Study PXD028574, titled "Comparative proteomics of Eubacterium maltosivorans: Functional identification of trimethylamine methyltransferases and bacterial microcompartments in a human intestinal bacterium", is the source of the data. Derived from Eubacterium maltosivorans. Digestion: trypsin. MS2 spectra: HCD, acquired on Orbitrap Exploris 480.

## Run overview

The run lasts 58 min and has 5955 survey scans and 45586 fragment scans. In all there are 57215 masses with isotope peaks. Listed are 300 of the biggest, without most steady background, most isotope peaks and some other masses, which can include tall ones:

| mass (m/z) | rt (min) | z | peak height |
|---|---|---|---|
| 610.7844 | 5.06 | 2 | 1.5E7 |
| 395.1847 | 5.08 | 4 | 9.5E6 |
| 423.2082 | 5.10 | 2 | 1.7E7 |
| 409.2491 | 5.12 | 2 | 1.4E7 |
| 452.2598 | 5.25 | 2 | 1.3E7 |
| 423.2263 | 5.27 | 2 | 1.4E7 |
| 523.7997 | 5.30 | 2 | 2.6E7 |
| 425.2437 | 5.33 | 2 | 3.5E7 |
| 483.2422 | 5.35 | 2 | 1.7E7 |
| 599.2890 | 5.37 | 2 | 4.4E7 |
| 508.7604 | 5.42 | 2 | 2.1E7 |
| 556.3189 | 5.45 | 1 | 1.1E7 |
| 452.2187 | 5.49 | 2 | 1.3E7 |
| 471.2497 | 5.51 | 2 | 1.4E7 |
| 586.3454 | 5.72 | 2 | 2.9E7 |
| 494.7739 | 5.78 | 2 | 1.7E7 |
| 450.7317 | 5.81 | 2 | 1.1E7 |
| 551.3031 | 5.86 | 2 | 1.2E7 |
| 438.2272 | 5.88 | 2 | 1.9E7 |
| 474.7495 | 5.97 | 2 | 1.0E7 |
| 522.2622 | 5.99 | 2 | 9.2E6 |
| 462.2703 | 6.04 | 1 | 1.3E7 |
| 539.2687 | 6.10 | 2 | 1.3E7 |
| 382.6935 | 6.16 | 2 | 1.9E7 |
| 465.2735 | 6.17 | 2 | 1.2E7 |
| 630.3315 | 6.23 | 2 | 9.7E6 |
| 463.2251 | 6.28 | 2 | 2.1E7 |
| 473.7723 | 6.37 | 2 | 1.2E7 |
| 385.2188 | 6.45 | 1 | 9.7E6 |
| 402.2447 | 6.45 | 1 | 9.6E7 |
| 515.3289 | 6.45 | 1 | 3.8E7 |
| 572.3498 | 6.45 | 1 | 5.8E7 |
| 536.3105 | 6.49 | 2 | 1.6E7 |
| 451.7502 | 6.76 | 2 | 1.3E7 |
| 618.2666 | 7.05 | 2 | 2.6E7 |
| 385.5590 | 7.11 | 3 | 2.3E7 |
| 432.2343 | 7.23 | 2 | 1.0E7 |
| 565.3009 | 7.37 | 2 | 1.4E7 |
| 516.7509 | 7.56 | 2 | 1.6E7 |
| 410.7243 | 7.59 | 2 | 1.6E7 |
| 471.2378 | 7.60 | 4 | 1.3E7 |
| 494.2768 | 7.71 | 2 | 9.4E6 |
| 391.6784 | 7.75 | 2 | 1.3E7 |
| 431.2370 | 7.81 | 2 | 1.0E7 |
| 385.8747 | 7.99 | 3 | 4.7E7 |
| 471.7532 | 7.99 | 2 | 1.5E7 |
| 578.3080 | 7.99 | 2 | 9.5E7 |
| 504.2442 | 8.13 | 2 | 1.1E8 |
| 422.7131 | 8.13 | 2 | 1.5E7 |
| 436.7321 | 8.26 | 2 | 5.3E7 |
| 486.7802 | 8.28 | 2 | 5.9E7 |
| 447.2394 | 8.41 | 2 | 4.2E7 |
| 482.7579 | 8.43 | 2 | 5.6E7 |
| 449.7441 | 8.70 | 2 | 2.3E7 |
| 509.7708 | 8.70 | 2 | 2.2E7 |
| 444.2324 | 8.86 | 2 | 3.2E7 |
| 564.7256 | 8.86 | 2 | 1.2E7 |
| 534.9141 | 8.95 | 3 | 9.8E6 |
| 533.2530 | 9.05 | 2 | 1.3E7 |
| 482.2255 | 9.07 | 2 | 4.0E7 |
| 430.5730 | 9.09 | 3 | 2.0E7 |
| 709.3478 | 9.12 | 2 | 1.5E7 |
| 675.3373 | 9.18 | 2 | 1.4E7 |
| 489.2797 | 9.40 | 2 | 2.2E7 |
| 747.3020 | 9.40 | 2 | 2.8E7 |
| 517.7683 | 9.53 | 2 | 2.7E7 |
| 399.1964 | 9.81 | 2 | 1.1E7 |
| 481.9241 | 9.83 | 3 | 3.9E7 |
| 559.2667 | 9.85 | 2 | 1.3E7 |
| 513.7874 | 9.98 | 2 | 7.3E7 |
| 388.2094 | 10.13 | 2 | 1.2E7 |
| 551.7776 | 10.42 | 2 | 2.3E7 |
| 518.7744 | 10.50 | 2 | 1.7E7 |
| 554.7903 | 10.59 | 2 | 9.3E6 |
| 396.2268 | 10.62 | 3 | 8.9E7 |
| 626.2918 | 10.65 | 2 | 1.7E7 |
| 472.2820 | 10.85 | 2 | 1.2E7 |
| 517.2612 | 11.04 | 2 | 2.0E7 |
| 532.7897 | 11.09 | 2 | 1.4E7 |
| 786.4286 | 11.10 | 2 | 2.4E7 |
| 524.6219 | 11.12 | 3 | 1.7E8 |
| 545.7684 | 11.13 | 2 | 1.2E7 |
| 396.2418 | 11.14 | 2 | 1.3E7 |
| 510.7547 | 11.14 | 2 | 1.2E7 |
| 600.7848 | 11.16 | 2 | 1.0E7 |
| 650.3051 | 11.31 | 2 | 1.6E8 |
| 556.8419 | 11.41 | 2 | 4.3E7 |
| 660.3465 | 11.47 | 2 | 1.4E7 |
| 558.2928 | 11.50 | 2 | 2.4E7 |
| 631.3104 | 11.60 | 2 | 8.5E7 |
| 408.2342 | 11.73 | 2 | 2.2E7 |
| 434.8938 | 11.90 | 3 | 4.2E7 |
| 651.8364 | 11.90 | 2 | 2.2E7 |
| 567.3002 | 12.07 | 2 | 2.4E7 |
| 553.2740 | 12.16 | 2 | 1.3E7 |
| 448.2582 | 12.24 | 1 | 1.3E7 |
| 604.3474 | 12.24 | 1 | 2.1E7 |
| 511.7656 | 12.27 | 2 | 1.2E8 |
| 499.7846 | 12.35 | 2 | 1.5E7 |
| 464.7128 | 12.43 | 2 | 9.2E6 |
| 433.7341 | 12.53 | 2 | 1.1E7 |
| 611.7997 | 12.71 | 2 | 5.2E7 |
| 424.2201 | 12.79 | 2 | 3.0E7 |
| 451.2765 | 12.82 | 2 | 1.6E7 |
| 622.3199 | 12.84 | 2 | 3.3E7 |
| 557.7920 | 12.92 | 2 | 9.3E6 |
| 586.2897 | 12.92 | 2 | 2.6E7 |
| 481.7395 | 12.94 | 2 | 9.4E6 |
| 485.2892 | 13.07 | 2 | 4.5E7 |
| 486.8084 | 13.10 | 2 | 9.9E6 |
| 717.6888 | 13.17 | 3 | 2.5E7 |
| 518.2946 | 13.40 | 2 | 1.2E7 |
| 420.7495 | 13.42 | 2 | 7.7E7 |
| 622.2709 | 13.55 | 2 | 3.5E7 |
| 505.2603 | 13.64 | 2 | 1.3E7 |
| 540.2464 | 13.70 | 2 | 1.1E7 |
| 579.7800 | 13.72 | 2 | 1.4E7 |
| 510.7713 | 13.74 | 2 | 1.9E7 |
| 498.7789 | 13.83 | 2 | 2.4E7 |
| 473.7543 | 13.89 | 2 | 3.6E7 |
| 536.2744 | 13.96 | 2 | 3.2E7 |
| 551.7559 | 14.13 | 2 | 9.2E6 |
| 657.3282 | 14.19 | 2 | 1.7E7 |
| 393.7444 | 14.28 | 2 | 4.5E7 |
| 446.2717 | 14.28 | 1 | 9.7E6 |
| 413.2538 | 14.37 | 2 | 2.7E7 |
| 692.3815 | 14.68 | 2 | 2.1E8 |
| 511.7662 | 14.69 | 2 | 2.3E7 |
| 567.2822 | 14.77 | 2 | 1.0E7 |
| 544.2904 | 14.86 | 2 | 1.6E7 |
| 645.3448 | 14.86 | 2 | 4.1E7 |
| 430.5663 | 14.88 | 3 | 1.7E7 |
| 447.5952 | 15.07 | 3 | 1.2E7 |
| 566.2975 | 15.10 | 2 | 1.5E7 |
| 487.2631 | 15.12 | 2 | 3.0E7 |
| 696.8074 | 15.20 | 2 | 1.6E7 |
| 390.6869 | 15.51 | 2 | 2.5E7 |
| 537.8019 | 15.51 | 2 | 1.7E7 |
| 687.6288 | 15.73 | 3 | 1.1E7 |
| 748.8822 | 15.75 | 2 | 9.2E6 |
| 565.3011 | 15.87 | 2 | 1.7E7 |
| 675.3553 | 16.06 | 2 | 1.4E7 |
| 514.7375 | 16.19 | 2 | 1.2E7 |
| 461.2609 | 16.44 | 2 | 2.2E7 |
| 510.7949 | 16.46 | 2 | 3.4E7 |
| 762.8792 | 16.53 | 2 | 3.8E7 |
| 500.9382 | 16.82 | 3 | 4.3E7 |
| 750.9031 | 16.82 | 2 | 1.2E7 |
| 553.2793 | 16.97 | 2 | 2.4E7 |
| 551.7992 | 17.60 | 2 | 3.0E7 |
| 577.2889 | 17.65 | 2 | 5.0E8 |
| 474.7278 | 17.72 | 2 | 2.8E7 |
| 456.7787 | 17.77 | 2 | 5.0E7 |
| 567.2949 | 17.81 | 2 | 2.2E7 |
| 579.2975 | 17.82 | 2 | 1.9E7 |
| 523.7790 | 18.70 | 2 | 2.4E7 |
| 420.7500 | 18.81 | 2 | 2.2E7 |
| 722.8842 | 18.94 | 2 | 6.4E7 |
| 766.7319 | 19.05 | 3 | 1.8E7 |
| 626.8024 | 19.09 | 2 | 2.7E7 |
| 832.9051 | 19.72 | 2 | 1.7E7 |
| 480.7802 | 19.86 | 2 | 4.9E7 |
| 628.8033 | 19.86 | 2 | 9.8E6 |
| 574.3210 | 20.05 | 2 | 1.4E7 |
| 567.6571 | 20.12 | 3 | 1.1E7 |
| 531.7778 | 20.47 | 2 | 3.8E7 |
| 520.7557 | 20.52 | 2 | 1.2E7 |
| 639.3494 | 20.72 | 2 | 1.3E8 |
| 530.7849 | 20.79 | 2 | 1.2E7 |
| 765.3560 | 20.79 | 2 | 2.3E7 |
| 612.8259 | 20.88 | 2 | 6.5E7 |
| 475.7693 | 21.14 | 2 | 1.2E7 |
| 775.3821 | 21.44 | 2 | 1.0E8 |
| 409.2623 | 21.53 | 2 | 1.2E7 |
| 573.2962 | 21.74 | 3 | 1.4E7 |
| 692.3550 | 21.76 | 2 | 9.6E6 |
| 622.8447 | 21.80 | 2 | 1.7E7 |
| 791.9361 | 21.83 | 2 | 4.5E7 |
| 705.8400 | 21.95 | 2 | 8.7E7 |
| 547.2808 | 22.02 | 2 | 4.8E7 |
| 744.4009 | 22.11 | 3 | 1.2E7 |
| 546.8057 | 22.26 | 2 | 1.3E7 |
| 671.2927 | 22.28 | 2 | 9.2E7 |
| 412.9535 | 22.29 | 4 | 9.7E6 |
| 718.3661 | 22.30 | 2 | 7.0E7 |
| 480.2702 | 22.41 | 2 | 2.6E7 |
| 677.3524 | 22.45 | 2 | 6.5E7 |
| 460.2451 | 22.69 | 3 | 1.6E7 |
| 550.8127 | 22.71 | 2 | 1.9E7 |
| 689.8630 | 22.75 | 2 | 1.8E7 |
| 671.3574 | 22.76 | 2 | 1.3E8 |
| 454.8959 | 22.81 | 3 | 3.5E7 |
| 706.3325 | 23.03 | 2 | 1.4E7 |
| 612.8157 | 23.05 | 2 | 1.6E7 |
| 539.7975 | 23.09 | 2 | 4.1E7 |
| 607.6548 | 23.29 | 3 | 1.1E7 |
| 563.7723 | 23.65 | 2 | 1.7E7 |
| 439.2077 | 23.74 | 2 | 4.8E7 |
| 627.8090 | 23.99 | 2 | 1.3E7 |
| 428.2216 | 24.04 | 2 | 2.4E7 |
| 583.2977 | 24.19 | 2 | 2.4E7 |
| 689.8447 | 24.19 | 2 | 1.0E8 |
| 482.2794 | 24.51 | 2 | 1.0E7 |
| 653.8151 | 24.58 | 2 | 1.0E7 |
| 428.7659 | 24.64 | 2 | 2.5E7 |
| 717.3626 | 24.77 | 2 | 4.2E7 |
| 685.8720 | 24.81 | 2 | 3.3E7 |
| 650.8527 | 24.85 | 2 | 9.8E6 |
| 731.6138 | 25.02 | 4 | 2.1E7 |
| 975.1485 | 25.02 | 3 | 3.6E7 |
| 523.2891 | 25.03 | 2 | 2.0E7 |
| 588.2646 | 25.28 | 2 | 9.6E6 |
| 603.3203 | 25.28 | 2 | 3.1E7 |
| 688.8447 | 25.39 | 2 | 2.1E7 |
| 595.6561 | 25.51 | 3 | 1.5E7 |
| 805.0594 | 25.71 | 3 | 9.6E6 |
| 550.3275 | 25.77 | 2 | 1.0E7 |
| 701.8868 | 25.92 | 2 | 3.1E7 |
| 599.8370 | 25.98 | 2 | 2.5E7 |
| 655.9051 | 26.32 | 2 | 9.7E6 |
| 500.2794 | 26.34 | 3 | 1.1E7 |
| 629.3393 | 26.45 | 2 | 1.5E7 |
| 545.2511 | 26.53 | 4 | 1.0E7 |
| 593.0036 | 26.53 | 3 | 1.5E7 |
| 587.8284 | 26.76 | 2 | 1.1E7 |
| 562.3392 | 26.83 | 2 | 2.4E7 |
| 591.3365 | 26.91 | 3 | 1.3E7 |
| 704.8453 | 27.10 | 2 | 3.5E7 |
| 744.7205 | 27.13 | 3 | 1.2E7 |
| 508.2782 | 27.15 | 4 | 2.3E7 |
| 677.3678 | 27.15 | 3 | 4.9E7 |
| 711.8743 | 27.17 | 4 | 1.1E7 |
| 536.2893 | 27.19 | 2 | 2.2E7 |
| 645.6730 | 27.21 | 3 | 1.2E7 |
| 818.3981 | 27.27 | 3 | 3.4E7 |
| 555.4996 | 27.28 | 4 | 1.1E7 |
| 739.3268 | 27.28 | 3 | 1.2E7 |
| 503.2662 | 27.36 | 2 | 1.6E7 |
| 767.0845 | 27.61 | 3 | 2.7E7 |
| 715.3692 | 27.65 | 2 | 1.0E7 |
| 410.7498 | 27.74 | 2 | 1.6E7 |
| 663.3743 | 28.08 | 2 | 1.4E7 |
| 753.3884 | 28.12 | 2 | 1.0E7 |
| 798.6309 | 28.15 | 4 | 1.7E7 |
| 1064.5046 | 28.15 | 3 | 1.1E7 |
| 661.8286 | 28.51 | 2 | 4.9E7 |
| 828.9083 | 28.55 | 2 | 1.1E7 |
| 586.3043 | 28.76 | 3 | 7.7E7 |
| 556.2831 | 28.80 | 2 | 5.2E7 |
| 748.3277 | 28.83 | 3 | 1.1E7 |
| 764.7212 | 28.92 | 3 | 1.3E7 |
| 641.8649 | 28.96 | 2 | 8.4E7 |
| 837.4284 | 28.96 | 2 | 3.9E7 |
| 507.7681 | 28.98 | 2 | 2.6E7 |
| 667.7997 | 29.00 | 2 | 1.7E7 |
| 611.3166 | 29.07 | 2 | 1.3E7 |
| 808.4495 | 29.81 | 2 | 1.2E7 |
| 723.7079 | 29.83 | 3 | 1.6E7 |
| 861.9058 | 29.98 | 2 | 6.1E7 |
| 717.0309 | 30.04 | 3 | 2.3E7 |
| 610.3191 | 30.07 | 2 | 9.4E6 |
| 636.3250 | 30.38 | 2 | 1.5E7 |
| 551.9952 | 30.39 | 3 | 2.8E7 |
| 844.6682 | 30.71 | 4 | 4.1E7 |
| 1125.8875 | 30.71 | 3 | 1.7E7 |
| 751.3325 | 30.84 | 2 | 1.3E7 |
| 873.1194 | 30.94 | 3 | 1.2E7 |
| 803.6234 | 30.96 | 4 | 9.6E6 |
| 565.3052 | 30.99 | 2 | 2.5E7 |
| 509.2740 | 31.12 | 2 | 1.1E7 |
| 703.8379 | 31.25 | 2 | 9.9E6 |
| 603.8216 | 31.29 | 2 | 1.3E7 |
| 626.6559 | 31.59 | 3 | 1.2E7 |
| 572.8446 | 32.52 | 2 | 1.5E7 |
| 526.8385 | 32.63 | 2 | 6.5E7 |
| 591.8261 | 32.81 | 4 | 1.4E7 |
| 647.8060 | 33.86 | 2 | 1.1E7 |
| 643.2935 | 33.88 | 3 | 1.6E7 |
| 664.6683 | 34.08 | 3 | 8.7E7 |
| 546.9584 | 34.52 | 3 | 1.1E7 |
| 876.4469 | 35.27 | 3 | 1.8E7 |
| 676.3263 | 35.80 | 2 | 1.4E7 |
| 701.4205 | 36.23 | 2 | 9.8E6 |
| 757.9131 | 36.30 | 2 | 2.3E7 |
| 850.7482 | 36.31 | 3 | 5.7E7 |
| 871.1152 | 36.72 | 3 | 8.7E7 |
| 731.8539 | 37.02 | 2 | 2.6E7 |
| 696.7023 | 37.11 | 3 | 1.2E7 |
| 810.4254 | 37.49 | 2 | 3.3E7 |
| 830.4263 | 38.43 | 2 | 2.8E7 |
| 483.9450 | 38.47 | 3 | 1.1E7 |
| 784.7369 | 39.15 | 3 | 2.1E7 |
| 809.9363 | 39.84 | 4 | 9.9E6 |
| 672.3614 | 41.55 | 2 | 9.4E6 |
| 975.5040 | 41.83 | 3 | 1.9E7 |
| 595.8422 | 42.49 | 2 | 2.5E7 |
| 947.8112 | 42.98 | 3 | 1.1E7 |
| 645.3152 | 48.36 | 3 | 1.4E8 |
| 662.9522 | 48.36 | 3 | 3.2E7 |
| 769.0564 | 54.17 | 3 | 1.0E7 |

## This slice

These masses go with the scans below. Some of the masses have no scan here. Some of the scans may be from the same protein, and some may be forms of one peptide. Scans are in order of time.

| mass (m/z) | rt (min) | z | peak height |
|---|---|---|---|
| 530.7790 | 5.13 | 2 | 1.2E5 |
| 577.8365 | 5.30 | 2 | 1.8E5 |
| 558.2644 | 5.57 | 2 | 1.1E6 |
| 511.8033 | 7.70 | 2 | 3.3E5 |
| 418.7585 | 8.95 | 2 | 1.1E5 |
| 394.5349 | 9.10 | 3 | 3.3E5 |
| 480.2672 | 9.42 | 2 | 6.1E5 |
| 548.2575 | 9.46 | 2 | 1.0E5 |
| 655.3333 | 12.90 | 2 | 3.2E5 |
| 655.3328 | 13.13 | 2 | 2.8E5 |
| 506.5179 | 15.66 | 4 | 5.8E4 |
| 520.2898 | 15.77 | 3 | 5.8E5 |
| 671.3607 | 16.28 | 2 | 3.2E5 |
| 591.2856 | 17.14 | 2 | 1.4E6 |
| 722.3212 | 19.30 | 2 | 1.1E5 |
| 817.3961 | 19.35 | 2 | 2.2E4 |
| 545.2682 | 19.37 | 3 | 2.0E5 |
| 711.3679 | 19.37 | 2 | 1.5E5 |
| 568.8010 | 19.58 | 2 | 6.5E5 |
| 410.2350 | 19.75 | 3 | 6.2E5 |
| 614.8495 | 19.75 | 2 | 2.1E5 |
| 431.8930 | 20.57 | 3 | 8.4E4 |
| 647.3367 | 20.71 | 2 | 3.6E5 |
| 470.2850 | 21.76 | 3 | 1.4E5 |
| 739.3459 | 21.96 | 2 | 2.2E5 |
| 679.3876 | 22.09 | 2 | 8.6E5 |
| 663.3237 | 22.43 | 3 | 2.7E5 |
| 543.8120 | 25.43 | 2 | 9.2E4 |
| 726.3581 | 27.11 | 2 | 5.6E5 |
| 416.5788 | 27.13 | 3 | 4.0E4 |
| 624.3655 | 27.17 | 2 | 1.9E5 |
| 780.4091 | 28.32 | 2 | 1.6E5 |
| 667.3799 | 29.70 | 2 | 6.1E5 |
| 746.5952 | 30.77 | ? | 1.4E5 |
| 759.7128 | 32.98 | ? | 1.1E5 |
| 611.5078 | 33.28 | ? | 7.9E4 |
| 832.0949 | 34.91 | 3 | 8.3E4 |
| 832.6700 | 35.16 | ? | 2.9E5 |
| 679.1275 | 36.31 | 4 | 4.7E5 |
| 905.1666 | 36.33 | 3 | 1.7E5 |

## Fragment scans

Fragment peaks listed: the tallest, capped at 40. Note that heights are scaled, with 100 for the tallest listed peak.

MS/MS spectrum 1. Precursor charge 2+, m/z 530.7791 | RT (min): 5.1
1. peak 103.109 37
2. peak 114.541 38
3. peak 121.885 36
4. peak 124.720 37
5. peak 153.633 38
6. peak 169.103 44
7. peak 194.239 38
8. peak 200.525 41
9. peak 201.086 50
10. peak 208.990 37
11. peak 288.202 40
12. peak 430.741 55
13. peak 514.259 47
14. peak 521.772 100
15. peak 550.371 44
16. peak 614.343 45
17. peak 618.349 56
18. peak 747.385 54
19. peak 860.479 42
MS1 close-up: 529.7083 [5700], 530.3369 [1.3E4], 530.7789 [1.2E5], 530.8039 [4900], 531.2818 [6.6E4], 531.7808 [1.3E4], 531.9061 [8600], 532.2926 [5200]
Peak assignments: b2 at 201.086, y7(2+) at 430.741, precursor-H2O(2+) at 521.772, y5 at 618.349, y6 at 747.385, y7 at 860.479
Hits:
* EAIEKKVED 0.90
Protein: UDP-N-acetylglucosamine 1-carboxyvinyltransferase (murA, A0A4P9CA44)

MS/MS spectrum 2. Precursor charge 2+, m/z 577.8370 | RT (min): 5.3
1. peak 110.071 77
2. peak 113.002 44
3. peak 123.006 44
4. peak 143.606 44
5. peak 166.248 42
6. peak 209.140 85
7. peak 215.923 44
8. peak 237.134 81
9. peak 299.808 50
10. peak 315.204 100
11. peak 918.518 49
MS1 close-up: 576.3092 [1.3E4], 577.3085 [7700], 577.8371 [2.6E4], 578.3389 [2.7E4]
Peak assignments: none
Hits: none found

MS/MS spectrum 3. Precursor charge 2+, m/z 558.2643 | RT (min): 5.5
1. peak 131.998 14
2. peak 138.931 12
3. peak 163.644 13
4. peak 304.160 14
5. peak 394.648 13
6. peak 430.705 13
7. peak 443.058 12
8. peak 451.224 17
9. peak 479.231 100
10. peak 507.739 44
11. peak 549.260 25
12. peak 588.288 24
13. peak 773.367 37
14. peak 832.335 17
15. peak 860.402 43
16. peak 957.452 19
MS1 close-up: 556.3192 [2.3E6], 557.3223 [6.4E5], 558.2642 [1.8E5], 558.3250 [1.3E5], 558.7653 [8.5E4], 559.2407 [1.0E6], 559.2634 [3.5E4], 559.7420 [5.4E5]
Peak assignments: y2 at 304.160, y7(2+) at 430.705, y3 at 451.224, y8(2+) at 479.231, y9(2+) at 507.739, precursor-H2O(2+) at 549.260, y4 at 588.288, y6 at 773.367, y7 at 860.402, y8 at 957.452
Hits:
* TGPSGQHFER 0.99
Protein: Trimethylamine methyltransferase (CPZ25_006305, A0A4P9C6L3)

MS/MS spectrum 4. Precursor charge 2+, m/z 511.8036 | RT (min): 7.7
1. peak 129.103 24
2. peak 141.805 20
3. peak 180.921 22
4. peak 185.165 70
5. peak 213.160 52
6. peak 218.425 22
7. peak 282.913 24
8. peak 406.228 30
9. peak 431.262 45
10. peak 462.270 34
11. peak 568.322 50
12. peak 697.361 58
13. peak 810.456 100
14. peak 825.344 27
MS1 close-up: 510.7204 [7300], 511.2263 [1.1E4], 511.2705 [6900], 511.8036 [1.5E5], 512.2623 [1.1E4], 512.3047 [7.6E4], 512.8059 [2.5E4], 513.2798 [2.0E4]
Peak assignments: y1-H2O at 129.103, a2 at 185.165, b2 at 213.160, y4 at 431.262, y8(2+) at 462.270, y5 at 568.322, y6 at 697.361, y7 at 810.456
Hits:
* VLIEHGQVK 0.99
Protein: UDP-N-acetylglucosamine 1-carboxyvinyltransferase (murA, A0A4P9CA44)

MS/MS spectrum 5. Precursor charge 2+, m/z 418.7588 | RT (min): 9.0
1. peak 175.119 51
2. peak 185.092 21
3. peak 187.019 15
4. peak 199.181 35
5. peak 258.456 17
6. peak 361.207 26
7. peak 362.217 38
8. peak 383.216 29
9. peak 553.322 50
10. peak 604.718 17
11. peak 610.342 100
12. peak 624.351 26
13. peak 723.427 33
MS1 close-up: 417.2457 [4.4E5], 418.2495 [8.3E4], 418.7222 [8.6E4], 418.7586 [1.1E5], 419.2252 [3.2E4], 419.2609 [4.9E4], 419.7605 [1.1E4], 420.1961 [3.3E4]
Peak assignments: y1 at 175.119, a2 at 199.181, y7(2+) at 362.217, y5 at 553.322, y6 at 610.342, y7 at 723.427
Hits:
* ILGAHGIR 0.99
Protein: Ribosome maturation factor RimM (rimM, A0A4P9CCV9)

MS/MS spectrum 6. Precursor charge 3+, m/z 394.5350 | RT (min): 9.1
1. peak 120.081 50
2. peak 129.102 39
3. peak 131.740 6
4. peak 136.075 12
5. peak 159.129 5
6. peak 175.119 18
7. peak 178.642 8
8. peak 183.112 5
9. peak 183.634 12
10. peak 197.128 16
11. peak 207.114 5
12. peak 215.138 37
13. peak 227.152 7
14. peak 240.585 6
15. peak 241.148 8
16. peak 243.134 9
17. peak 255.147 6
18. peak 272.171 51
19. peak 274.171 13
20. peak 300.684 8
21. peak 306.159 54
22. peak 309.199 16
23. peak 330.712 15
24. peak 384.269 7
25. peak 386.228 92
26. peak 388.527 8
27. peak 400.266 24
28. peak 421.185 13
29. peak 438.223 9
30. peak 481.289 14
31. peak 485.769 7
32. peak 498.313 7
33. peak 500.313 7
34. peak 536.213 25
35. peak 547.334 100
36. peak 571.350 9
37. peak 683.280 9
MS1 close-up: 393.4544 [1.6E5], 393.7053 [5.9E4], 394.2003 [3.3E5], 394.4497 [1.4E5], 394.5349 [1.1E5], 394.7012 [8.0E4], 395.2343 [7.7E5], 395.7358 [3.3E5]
Peak assignments: immonium F at 120.081, y1 at 175.119, b3-H2O(2+) at 183.634, b4-NH3(2+) at 241.148, y2 at 306.159, b3 at 384.269, precursor-NH3(3+) at 388.527, y3 at 421.185, b7(2+) at 438.223, b4-NH3 at 481.289, b4 at 498.313, y4 at 536.213, y5 at 683.280
Hits:
* RKVNFDDMR picked at isotope +1 0.99
Protein: Trimethylamine methyltransferase (CPZ25_018055, A0A4V1GMF8)

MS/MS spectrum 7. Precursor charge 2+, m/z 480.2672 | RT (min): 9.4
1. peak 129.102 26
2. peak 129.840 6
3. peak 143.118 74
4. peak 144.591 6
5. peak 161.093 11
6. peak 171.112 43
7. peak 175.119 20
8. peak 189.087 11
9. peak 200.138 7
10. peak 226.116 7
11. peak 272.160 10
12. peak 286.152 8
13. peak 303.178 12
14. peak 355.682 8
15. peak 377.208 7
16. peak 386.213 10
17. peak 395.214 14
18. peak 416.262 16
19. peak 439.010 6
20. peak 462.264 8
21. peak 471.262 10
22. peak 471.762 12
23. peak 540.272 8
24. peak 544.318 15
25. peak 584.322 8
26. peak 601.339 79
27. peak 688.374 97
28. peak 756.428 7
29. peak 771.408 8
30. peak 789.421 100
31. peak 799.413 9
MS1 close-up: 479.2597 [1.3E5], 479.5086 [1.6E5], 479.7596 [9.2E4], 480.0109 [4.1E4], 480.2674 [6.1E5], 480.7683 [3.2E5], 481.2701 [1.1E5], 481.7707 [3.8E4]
Peak assignments: a2 at 143.118, internal TS-CO at 161.093, b2 at 171.112, y1 at 175.119, internal TS at 189.087, b3 at 272.160, y2-NH3 at 286.152, y2 at 303.178, y7-H2O(2+) at 386.213, y7(2+) at 395.214, y3 at 416.262, precursor-H2O(2+) at 471.262, precursor-H2O(2+) isotope at 471.762, y4 at 544.318, y5-NH3 at 584.322, y5 at 601.339, y6 at 688.374, y7-H2O at 771.408, y7 at 789.421
Hits:
* GLTSGQLQR 0.99
Protein: Exopolyphosphatase (CPZ25_014475, A0A4P9CC88)

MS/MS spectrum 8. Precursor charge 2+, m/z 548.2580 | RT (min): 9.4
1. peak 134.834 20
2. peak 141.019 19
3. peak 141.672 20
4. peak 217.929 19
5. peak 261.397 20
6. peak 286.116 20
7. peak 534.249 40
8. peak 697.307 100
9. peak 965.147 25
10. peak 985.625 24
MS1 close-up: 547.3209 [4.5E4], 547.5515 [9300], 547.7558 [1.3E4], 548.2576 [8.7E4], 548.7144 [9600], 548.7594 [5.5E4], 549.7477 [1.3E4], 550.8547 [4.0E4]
Peak assignments: b3 at 286.116, y4 at 534.249, y5 at 697.307
Hits:
* GNNLYETER 0.90
Protein: Fe-S-containing hydro-lyase (CPZ25_001695, A0A4P9C4B8)

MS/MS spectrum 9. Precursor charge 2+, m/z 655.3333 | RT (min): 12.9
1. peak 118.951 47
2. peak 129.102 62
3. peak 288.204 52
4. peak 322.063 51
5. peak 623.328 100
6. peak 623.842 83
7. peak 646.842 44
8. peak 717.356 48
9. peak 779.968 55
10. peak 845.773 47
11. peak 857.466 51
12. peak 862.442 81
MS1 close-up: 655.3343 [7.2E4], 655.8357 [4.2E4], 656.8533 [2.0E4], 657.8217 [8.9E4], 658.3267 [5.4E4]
Peak assignments: y2 at 288.204, y6-NH3 at 717.356, y8 at 862.442
Hits:
* KTAM(+15.99)AGVMSEIR 0.60
Protein: Small ribosomal subunit protein bS21 (rpsU, A0A4P9CBJ1), if the peptide is right

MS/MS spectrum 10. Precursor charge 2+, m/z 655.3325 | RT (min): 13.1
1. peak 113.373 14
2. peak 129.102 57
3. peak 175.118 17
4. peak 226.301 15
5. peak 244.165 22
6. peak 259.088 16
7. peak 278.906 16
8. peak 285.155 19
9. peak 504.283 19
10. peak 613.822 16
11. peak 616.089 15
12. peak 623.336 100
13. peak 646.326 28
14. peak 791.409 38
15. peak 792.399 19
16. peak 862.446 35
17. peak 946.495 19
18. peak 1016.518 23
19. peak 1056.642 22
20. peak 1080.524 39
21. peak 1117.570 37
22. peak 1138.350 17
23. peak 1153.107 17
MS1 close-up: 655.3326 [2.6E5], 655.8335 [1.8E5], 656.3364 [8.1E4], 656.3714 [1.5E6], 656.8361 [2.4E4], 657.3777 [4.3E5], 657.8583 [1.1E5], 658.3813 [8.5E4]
Peak assignments: y1 at 175.118, y4 at 504.283, precursor-CH4SO(2+) at 623.336, precursor-H2O(2+) at 646.326, y7 at 791.409, y8 at 862.446, y10-CH4SO at 1016.518, y10 at 1080.524, y11-CH4SO at 1117.570
Hits:
* KTAM(+15.99)AGVMSEIR 0.90
Protein: Small ribosomal subunit protein bS21 (rpsU, A0A4P9CBJ1)

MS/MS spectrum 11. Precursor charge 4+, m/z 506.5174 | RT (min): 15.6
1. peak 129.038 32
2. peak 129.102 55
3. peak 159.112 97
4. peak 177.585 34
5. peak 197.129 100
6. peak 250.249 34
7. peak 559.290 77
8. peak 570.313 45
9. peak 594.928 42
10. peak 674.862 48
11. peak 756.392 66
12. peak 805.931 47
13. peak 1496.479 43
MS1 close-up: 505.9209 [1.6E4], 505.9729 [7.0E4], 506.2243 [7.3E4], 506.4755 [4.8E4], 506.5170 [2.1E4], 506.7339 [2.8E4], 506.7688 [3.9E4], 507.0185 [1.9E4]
Peak assignments: y1-H2O at 129.102, a2 at 159.112, y11(2+) at 674.862, y12(2+) at 756.392, y13(2+) at 805.931
Hits:
* SVEPVYIRPSYAEEQKK 0.60
Protein: tRNA (Adenosine(37)-N6)-threonylcarbamoyltransferase complex dimerization subunit type 1 TsaB (tsaB, A0A4P9CBY7), if the peptide is right

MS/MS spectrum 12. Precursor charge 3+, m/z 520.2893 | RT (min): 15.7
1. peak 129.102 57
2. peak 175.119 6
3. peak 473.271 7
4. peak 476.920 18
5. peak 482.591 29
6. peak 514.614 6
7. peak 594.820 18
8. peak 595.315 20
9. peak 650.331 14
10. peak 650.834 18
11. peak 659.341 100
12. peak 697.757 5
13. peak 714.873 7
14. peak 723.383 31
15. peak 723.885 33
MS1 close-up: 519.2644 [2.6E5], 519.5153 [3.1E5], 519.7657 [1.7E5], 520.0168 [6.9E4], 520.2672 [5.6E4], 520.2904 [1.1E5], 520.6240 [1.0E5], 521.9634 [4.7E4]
Peak assignments: y1 at 175.119, y8(2+) at 473.271, y12(3+) at 482.591, precursor-NH3(3+) at 514.614, y10(2+) at 594.820, y11-H2O(2+) at 650.331, y11-NH3(2+) at 650.834, y11(2+) at 659.341, y12-NH3(2+) at 714.873, y12(2+) at 723.383, y12(2+) isotope at 723.885
Hits:
* IKENETLESALRR 0.90
Protein: Small ribosomal subunit protein bS21 (rpsU, A0A4P9CBJ1)

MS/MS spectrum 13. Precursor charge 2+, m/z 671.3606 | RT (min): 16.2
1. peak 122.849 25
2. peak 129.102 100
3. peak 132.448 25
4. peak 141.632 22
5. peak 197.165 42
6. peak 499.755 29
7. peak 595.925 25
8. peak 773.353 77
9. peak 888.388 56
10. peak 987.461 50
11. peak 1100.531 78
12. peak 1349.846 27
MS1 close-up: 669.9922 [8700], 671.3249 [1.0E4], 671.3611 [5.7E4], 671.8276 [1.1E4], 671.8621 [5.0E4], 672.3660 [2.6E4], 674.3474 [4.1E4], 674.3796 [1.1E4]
Peak assignments: y7 at 773.353, y8 at 888.388, y9 at 987.461, y10 at 1100.531
Hits:
* KIIVDTYGGYGR 0.90
Protein: S-adenosylmethionine synthase (metK, A0A4P9C8X6)

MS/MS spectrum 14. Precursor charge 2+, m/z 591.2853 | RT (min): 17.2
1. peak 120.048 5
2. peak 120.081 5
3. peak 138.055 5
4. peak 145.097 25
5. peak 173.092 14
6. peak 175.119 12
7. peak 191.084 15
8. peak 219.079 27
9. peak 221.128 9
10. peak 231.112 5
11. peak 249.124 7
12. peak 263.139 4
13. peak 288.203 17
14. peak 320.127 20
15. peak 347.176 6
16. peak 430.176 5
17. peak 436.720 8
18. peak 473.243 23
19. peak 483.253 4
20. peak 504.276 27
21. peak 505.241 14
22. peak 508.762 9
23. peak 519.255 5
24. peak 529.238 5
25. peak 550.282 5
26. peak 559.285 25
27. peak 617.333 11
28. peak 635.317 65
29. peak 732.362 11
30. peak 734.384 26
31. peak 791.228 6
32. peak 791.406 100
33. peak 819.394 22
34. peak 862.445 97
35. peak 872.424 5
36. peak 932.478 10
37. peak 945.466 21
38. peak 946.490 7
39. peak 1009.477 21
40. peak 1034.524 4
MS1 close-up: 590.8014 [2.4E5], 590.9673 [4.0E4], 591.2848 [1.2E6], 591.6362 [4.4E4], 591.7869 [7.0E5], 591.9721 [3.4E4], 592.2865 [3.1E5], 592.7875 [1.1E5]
Against scan 10, this peptide measures about 128.09 Da lighter. The peaks in common include scan 10's y1, y4, y7 and y8.
Peak assignments: a2 at 145.097, b2 at 173.092, y1 at 175.119, internal AM(+15.99)-CO at 191.084, internal AM(+15.99) at 219.079, y2 at 288.203, b3 at 320.127, b5-H2O at 430.176, y9-CH4SO(2+) at 473.243, b6-CH4SO at 483.253, y4 at 504.276, y9(2+) at 505.241, b6-H2O at 529.238, precursor-CH4SO(2+) at 559.285, y5 at 635.317, y6 at 734.384, y7 at 791.406, y8 at 862.445, y9 at 1009.477
Hits:
* TAM(+15.99)AGVMSEIR 0.99
Protein: Small ribosomal subunit protein bS21 (rpsU, A0A4P9CBJ1)

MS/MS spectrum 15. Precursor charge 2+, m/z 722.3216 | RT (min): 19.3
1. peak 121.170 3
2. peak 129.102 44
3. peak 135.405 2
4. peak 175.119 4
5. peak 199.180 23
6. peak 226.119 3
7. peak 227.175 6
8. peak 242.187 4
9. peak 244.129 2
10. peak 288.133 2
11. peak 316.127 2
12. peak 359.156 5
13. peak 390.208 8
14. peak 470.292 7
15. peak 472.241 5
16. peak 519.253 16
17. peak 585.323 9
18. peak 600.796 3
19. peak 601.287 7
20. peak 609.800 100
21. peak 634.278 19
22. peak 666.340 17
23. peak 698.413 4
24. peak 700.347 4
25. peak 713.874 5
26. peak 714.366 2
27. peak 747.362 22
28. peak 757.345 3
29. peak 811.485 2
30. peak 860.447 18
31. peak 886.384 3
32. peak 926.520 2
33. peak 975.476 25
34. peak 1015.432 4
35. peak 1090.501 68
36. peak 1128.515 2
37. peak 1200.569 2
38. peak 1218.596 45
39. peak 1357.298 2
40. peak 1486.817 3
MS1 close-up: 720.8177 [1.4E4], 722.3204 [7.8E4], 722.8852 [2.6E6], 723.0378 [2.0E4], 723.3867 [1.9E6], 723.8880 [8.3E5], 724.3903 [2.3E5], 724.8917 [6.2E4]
Peak assignments: y1 at 175.119, a2 at 288.133, b2 at 316.127, y7 at 757.345, y8 at 886.384, y9 at 1015.432, y10 at 1128.515
Hits:
* EWIEESSYSSAR 0.90
Protein: Exopolyphosphatase (CPZ25_014475, A0A4P9CC88)
Probably co-isolated: LIKDDLLDEGSAR/2 at m/z 722.88, with b2 at 227.175, y4 at 390.208, y5 at 519.253, b5 at 585.323, y6 at 634.278, y7 at 747.362, b7 at 811.485, y8 at 860.447, b8 at 926.520, y9 at 975.476, y10 at 1090.501, y11 at 1218.596

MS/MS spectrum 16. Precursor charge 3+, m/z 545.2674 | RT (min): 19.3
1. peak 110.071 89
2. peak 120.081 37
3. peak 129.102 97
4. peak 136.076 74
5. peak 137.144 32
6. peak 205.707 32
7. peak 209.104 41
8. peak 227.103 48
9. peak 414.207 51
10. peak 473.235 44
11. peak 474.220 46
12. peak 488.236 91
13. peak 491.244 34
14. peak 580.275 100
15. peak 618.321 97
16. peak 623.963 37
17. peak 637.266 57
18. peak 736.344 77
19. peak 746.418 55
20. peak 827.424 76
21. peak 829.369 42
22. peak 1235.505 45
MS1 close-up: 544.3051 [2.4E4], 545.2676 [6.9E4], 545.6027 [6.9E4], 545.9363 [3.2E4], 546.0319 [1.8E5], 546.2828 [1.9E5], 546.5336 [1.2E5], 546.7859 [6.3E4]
Peak assignments: y1-H2O at 129.102, immonium Y at 136.076, y7(2+) at 414.207, b4 at 474.220, y4 at 488.236, b5 at 637.266, b6 at 736.344, y7 at 827.424
Hits:
* RMDAYVAPEIPEDK 0.90
Protein: Trimethylamine methyltransferase (CPZ25_018055, A0A4V1GMF8)

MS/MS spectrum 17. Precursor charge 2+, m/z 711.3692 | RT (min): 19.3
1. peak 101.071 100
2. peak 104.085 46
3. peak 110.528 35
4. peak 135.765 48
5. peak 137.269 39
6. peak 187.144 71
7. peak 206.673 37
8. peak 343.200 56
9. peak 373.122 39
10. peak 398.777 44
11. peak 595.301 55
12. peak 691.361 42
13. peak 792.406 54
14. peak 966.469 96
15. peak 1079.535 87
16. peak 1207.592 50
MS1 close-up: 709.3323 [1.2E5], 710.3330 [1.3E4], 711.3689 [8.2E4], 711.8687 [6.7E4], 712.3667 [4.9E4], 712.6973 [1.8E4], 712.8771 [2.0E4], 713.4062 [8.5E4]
Peak assignments: immonium Q at 101.071, a2 at 187.144, b3 at 343.200, y11-H2O(2+) at 595.301, y7 at 691.361, y8 at 792.406, y10 at 1079.535, y11 at 1207.592
Hits:
* TLQLC(+71.04)TGASESIK 0.40
Protein: Trimethylamine methyltransferase (CPZ25_018055, A0A4V1GMF8), if the peptide is right

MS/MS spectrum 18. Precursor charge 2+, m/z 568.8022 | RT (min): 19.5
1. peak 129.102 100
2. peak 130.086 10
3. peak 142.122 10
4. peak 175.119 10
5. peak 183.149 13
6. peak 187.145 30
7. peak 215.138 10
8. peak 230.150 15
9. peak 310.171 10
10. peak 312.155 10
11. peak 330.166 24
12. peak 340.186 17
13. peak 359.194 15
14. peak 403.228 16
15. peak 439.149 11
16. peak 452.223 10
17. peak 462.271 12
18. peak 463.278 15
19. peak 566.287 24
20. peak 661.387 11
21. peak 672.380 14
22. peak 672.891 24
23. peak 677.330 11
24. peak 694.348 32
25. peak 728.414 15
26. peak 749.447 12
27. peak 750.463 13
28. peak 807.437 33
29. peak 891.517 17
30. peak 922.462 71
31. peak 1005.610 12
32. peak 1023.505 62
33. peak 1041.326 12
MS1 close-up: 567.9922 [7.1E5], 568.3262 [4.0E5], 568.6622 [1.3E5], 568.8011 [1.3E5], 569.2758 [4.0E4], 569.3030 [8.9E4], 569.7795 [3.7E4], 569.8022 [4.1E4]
Peak assignments: y1 at 175.119, a2 at 187.145, b2 at 215.138, b3-H2O at 312.155, b3 at 330.166, y3 at 403.228, y4 at 566.287, y5-NH3 at 677.330, y5 at 694.348, y6 at 807.437, y7 at 922.462, y8 at 1023.505
Hits:
* ITDIQYIDR 0.99
Protein: UDP-N-acetylglucosamine 1-carboxyvinyltransferase (murA, A0A4P9CA44)

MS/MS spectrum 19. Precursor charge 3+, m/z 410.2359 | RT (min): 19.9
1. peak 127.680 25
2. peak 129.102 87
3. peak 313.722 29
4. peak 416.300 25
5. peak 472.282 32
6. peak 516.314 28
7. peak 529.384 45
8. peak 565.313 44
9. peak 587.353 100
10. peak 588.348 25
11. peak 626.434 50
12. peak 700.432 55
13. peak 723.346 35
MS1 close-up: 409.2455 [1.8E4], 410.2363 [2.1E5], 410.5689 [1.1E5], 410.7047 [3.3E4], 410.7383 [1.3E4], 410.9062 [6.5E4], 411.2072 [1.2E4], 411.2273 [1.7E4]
Peak assignments: y8(2+) at 472.282, y4 at 516.314, y10(2+) at 565.313, y5 at 587.353, y6 at 700.432
Hits:
* VADDKIAELVR 0.99
Protein: S-adenosylmethionine synthase (metK, A0A4P9C8X6)

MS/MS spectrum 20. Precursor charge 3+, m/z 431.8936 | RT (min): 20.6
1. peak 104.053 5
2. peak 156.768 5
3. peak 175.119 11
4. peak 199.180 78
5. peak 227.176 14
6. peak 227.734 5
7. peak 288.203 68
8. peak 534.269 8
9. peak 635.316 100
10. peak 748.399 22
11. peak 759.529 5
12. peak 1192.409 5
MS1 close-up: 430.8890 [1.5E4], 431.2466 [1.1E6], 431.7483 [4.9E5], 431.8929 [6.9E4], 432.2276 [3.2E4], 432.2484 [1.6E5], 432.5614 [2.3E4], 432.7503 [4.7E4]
Against scan 14, the neutral mass is about 112.10 Da heavier. Shared peaks include that scan's y1, y2 and y5.
Peak assignments: immonium M at 104.053, y1 at 175.119, y2 at 288.203, y5 at 635.316
Hits:
* KTAMAGVMSEIR 0.90
Protein: Small ribosomal subunit protein bS21 (rpsU, A0A4P9CBJ1)

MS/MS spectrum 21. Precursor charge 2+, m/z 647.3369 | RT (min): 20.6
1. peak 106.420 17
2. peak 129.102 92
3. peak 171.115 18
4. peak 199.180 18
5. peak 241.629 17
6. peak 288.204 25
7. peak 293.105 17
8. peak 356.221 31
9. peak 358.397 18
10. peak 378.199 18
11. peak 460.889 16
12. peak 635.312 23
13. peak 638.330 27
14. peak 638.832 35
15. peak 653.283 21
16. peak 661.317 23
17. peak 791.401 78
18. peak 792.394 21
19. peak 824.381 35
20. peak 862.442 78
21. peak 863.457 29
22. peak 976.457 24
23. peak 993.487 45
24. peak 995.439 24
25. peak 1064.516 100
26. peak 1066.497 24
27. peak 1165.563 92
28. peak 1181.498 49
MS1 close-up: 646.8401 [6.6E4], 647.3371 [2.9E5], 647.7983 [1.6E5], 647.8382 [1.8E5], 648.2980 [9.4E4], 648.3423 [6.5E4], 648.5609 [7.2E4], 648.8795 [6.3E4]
Relative to scan 10, the neutral mass is about 15.99 Da lighter. The peaks in common include scan 10's y7 and y8. Shifted by that mass: scan 10's y10 to 1064.516.
Peak assignments: y2 at 288.204, y5 at 635.312, precursor-H2O(2+) at 638.330, precursor-H2O(2+) isotope at 638.832, y7 at 791.401, y8 at 862.442, y9-NH3 at 976.457, y9 at 993.487, y10 at 1064.516, y11 at 1165.563
Hits:
* KTAMAGVMSEIR 0.99
Protein: Small ribosomal subunit protein bS21 (rpsU, A0A4P9CBJ1)

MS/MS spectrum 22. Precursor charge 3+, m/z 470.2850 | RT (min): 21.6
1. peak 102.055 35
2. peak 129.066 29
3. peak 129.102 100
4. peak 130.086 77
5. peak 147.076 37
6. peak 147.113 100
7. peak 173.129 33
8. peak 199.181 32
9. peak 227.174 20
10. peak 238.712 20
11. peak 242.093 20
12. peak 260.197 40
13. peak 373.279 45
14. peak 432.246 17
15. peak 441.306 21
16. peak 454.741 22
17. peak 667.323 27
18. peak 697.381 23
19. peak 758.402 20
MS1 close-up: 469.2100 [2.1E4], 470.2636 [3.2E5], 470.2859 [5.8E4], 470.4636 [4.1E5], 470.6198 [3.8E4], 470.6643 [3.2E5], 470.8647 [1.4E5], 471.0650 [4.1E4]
Peak assignments: y1-H2O at 129.102, y1-NH3 at 130.086, y1 at 147.113, y2 at 260.197, y3 at 373.279, y8(2+) at 441.306
Hits:
* KHFDLRPAAIIK 0.90
Protein: S-adenosylmethionine synthase (metK, A0A4P9C8X6)

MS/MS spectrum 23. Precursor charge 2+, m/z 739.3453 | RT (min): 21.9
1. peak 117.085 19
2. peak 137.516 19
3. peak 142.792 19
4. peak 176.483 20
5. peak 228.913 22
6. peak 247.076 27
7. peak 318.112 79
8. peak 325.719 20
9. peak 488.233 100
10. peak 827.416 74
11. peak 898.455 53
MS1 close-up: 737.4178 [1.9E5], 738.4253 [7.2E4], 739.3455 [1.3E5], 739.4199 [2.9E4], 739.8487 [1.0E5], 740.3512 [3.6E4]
Compared with scan 16, this peptide measures about 156.10 Da lighter. Recurring here: scan 16's y4 and y7. Shifted by that mass: scan 16's b4 to 318.112 (b3 here).
Peak assignments: b2 at 247.076, b3 at 318.112, y4 at 488.233, y7 at 827.416, y8 at 898.455
Hits:
* MDAYVAPEIPEDK 0.90
Protein: Trimethylamine methyltransferase (CPZ25_018055, A0A4V1GMF8)

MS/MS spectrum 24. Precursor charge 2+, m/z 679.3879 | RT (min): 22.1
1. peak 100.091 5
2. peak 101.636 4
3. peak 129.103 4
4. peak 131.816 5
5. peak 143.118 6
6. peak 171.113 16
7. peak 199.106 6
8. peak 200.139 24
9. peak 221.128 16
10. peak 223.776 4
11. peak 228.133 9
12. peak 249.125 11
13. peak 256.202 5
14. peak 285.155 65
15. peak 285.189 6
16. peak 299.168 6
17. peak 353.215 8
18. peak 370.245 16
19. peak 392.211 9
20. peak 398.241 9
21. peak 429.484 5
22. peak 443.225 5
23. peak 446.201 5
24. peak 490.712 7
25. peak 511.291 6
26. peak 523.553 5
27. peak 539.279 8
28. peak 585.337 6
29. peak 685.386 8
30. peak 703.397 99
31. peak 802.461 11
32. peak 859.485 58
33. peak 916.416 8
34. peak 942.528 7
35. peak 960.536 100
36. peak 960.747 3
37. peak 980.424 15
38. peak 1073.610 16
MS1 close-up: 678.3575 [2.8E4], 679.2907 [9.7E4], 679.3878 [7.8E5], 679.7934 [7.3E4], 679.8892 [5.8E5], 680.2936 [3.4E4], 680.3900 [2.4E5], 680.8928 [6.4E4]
Peak assignments: y1-H2O at 129.103, a2 at 143.118, b2 at 171.113, internal PT at 199.106, internal NI-CO at 200.139, internal NI at 228.133, b3 at 285.155, a4 at 370.245, y4 at 392.211, b4 at 398.241, b6-NH3 at 539.279, y12-H2O(2+) at 585.337, y7-H2O at 685.386, y7 at 703.397, y8 at 802.461, y9 at 859.485, y10-H2O at 942.528, y10 at 960.536, y11 at 1073.610
Hits:
* VANITGVPTLSGTK 0.99
Protein: UDP-N-acetylglucosamine 1-carboxyvinyltransferase (murA, A0A4P9CA44)

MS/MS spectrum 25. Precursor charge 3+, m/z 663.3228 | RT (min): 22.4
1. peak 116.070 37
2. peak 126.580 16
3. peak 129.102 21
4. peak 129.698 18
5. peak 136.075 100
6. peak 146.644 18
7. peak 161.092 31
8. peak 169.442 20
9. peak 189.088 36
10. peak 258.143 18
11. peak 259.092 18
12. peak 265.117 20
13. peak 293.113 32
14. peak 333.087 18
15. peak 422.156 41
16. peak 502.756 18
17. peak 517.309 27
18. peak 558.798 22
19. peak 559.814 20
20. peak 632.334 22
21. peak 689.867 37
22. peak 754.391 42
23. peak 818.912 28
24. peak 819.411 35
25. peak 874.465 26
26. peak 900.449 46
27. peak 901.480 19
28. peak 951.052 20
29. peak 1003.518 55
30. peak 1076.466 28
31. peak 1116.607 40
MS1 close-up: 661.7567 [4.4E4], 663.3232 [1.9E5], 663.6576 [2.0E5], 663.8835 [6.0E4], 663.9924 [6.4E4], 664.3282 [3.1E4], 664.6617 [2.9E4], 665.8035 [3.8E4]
Peak assignments: immonium Y at 136.075, a2 at 161.092, b2 at 189.088, internal EE at 259.092, internal TY at 265.117, internal YE at 293.113, internal YEE at 422.156, y4 at 517.309, y9(2+) at 558.798, y5 at 632.334, y11(2+) at 689.867, y12(2+) at 754.391, y13(2+) at 818.912, y13(2+) isotope at 819.411, y7 at 874.465, y14(2+) at 900.449, y8 at 1003.518, y9 at 1116.607
Hits:
* STYEEYVIENKDITQR 0.99
Protein: Trimethylamine methyltransferase (CPZ25_018055, A0A4V1GMF8)

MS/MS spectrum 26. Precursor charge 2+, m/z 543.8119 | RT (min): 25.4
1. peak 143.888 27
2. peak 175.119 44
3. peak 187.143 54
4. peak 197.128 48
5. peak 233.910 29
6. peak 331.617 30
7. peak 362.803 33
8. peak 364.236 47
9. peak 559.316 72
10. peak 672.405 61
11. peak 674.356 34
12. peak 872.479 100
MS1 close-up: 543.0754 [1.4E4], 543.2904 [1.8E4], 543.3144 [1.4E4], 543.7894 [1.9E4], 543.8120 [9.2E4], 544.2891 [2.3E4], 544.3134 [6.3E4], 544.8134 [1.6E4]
Peak assignments: y1 at 175.119, a2 at 187.143, b2-H2O at 197.128, y5 at 559.316, y6 at 672.405, y8 at 872.479
Hits:
* LTAELLDVGR 0.90
Protein: Exopolyphosphatase (CPZ25_014475, A0A4P9CC88)

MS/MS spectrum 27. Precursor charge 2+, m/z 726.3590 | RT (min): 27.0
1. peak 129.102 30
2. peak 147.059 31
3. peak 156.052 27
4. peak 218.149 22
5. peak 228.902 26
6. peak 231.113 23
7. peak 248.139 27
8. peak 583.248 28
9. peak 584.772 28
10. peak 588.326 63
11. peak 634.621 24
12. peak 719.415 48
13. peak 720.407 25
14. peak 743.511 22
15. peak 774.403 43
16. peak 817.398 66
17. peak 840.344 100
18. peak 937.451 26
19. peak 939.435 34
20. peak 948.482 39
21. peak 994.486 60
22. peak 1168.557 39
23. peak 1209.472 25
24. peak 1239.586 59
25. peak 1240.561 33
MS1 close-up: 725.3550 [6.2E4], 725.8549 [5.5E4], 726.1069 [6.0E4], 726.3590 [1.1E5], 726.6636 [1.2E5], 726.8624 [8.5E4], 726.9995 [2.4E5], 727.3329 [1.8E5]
Peak assignments: y1-H2O at 129.102, y2 at 218.149, a2 at 248.139, y6 at 719.415, y7-NH3 at 817.398, y8 at 948.482
Hits:
* QFDLNDPYQIAK 0.75
Protein: 2,3,4,5-tetrahydropyridine-2,6-dicarboxylate N-acetyltransferase (dapD, A0A4P9CD25), if the peptide is right

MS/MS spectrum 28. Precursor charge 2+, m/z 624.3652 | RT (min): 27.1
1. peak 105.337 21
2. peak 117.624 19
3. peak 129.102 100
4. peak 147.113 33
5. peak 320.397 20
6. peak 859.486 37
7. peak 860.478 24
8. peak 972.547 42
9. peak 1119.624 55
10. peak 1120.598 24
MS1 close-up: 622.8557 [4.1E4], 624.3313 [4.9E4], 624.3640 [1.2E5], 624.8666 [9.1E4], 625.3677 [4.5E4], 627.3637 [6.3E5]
Peak assignments: y1-H2O at 129.102, y1 at 147.113, y7 at 859.486, y8 at 972.547, y9 at 1119.624
Hits:
* KFILDEEIIK 0.90
Protein: Trimethylamine methyltransferase (CPZ25_018055, A0A4V1GMF8)

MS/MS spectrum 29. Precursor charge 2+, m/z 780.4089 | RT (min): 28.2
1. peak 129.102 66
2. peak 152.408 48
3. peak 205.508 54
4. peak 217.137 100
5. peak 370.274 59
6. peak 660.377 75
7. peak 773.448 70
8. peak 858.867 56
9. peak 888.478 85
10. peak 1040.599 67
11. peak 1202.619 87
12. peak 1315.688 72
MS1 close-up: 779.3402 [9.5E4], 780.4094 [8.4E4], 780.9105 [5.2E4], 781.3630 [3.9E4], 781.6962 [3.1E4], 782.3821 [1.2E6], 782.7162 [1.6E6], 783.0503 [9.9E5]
Peak assignments: a2 at 217.137, y6 at 660.377, y7 at 773.448, y8 at 888.478, y11 at 1202.619, y12 at 1315.688
Hits:
* MIIENADIIGVSER 0.90
Protein: Exopolyphosphatase (CPZ25_014475, A0A4P9CC88)

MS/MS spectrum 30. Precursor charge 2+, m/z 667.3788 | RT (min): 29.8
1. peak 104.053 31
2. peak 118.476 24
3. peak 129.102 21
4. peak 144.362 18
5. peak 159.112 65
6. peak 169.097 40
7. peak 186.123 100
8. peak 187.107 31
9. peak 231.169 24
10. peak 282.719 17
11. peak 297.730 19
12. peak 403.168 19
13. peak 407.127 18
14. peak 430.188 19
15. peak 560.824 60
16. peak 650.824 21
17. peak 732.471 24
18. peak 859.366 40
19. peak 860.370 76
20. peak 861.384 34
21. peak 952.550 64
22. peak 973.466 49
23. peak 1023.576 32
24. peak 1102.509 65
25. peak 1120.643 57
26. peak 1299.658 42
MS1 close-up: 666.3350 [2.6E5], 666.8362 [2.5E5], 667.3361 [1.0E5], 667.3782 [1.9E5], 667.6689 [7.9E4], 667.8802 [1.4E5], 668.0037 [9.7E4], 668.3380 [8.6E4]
Peak assignments: y1-H2O at 129.102, a2 at 186.123, y10(2+) at 560.824, y6 at 732.471, y8 at 952.550, y10 at 1120.643
Hits:
* NVPAYGPIYVLK 0.90
Protein: Trimethylamine methyltransferase (CPZ25_006305, A0A4P9C6L3)

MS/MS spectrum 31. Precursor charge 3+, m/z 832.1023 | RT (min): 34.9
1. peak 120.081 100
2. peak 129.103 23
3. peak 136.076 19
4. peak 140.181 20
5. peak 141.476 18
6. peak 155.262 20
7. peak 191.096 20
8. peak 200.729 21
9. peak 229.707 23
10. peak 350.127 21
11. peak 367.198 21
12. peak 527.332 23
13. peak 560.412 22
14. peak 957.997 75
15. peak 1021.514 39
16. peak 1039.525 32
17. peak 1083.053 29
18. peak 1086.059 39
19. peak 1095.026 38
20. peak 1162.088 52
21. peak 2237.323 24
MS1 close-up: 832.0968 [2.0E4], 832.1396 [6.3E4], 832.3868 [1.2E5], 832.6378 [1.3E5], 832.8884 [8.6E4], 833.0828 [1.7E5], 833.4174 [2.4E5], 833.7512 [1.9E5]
Peak assignments: none
Hits: not identified

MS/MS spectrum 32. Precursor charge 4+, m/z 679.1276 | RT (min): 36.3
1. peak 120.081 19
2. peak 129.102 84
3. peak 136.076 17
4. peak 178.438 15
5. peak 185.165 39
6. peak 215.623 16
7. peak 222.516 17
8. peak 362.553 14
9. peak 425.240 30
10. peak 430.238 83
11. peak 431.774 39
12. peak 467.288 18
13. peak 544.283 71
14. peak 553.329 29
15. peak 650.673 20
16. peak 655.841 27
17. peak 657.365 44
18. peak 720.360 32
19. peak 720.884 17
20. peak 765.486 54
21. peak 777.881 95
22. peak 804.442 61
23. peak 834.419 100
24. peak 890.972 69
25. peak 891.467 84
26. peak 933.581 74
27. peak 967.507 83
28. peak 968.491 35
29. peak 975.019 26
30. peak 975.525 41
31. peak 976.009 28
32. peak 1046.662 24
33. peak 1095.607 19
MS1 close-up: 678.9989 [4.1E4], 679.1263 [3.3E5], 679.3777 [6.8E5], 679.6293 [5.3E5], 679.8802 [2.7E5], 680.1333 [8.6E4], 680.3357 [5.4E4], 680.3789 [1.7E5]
Peak assignments: immonium F at 120.081, immonium Y at 136.076, a2 at 185.165, y4(2+) at 215.623, internal PVID at 425.240, y4 at 430.238, b8(2+) at 431.774, b9(2+) at 467.288, y5 at 544.283, y11(2+) at 655.841, y6 at 657.365, y12(2+) at 720.360, b7 at 765.486, y13(2+) at 777.881, y7 at 804.442, y14(2+) at 834.419, y15(2+) at 890.972, y15(2+) isotope at 891.467, b9 at 933.581, y8 at 967.507, y17(2+) at 975.019, y17(2+) isotope at 975.525, b10 at 1046.662, y9 at 1095.607
Hits:
* VIKPVIDPALLDENTKYFINPTGR 0.99
Protein: S-adenosylmethionine synthase (metK, A0A4P9C8X6)

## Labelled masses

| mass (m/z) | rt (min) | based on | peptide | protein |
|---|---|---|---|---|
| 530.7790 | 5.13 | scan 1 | EAIEKKVED | murA |
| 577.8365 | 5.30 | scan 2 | unknown | - |
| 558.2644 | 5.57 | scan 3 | TGPSGQHFER | Trimethylamine methyltransferase (A0A4P9C6L3) |
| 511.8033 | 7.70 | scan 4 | VLIEHGQVK | murA |
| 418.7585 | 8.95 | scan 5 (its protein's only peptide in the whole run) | ILGAHGIR | rimM (rests on one peptide) |
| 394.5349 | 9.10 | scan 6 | RKVNFDDMR picked at isotope +1 | Trimethylamine methyltransferase (A0A4V1GMF8) |
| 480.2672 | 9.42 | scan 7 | GLTSGQLQR | Exopolyphosphatase (A0A4P9CC88) |
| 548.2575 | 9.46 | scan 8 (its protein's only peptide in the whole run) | GNNLYETER | Fe-S-containing hydro-lyase (A0A4P9C4B8) (rests on one peptide) |
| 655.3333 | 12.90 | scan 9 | KTAM(+15.99)AGVMSEIR (uncertain) | rpsU, if the peptide is right |
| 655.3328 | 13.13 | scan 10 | KTAM(+15.99)AGVMSEIR | rpsU |
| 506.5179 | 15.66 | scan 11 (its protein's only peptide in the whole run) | SVEPVYIRPSYAEEQKK (uncertain) | tsaB, if the peptide is right (rests on one peptide) |
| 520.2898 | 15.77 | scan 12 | IKENETLESALRR | rpsU |
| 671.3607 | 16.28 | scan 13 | KIIVDTYGGYGR | metK |
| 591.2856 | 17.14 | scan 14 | TAM(+15.99)AGVMSEIR | rpsU |
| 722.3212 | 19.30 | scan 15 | EWIEESSYSSAR | Exopolyphosphatase (A0A4P9CC88) |
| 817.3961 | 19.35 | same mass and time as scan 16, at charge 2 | RMDAYVAPEIPEDK | Trimethylamine methyltransferase (A0A4V1GMF8) |
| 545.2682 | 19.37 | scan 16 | RMDAYVAPEIPEDK | Trimethylamine methyltransferase (A0A4V1GMF8) |
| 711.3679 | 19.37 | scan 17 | TLQLC(+71.04)TGASESIK (only a guess) | Trimethylamine methyltransferase (A0A4V1GMF8), if the peptide is right |
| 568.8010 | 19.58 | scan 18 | ITDIQYIDR | murA |
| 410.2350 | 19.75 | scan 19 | VADDKIAELVR | metK |
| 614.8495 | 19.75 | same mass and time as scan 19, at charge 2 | VADDKIAELVR | metK |
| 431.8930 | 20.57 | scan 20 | KTAMAGVMSEIR | rpsU |
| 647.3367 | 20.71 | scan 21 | KTAMAGVMSEIR | rpsU |
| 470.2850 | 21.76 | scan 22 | KHFDLRPAAIIK | metK |
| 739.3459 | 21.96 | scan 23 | MDAYVAPEIPEDK | Trimethylamine methyltransferase (A0A4V1GMF8) |
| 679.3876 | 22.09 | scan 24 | VANITGVPTLSGTK | murA |
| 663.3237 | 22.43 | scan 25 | STYEEYVIENKDITQR | Trimethylamine methyltransferase (A0A4V1GMF8) |
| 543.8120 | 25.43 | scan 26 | LTAELLDVGR | Exopolyphosphatase (A0A4P9CC88) |
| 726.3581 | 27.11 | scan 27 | QFDLNDPYQIAK (uncertain) | dapD, if the peptide is right |
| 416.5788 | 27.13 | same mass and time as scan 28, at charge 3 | KFILDEEIIK | Trimethylamine methyltransferase (A0A4V1GMF8) |
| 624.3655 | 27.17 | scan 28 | KFILDEEIIK | Trimethylamine methyltransferase (A0A4V1GMF8) |
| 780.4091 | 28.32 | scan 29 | MIIENADIIGVSER | Exopolyphosphatase (A0A4P9CC88) |
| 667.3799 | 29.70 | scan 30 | NVPAYGPIYVLK | Trimethylamine methyltransferase (A0A4P9C6L3) |
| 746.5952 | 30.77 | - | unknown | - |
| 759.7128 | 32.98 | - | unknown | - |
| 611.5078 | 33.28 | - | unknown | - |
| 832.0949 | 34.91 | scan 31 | unknown | - |
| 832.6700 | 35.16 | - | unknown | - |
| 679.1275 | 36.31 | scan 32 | VIKPVIDPALLDENTKYFINPTGR | metK |
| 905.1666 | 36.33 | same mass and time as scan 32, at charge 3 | VIKPVIDPALLDENTKYFINPTGR | metK |

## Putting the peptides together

- Scans 1, 4, 18 and 24: 4 peptides of UDP-N-acetylglucosamine 1-carboxyvinyltransferase (murA, A0A4P9CA44). These scans cover residues 139-147, 352-365, 390-398 and 417-425 of its 425 residues.
- Scans 3 and 30: 2 peptides of Trimethylamine methyltransferase (CPZ25_006305, A0A4P9C6L3). These scans cover residues 89-100 and 391-400 of its 468 residues.
- Scans 6, 16, 23, 25 and 28: 5 peptides of Trimethylamine methyltransferase (CPZ25_018055, A0A4V1GMF8). These scans cover residues 108-116, 358-367, 420-435 and 443-456 of its 469 residues. Scan 17 may belong here too.
- Scans 7, 15, 26 and 29: 4 peptides of Exopolyphosphatase (CPZ25_014475, A0A4P9CC88). These scans cover residues 252-260, 318-329, 372-381 and 394-407 of its 515 residues.
- Scans 10, 12, 14, 20 and 21: 3 peptides of Small ribosomal subunit protein bS21 (rpsU, A0A4P9CBJ1). These scans cover residues 6-18 and 22-33 of its 60 residues. Scan 9 may belong here too.
- Scans 13, 19, 22 and 32: 4 peptides of S-adenosylmethionine synthase (metK, A0A4P9C8X6). These scans cover residues 217-240, 256-267 and 331-353 of its 393 residues.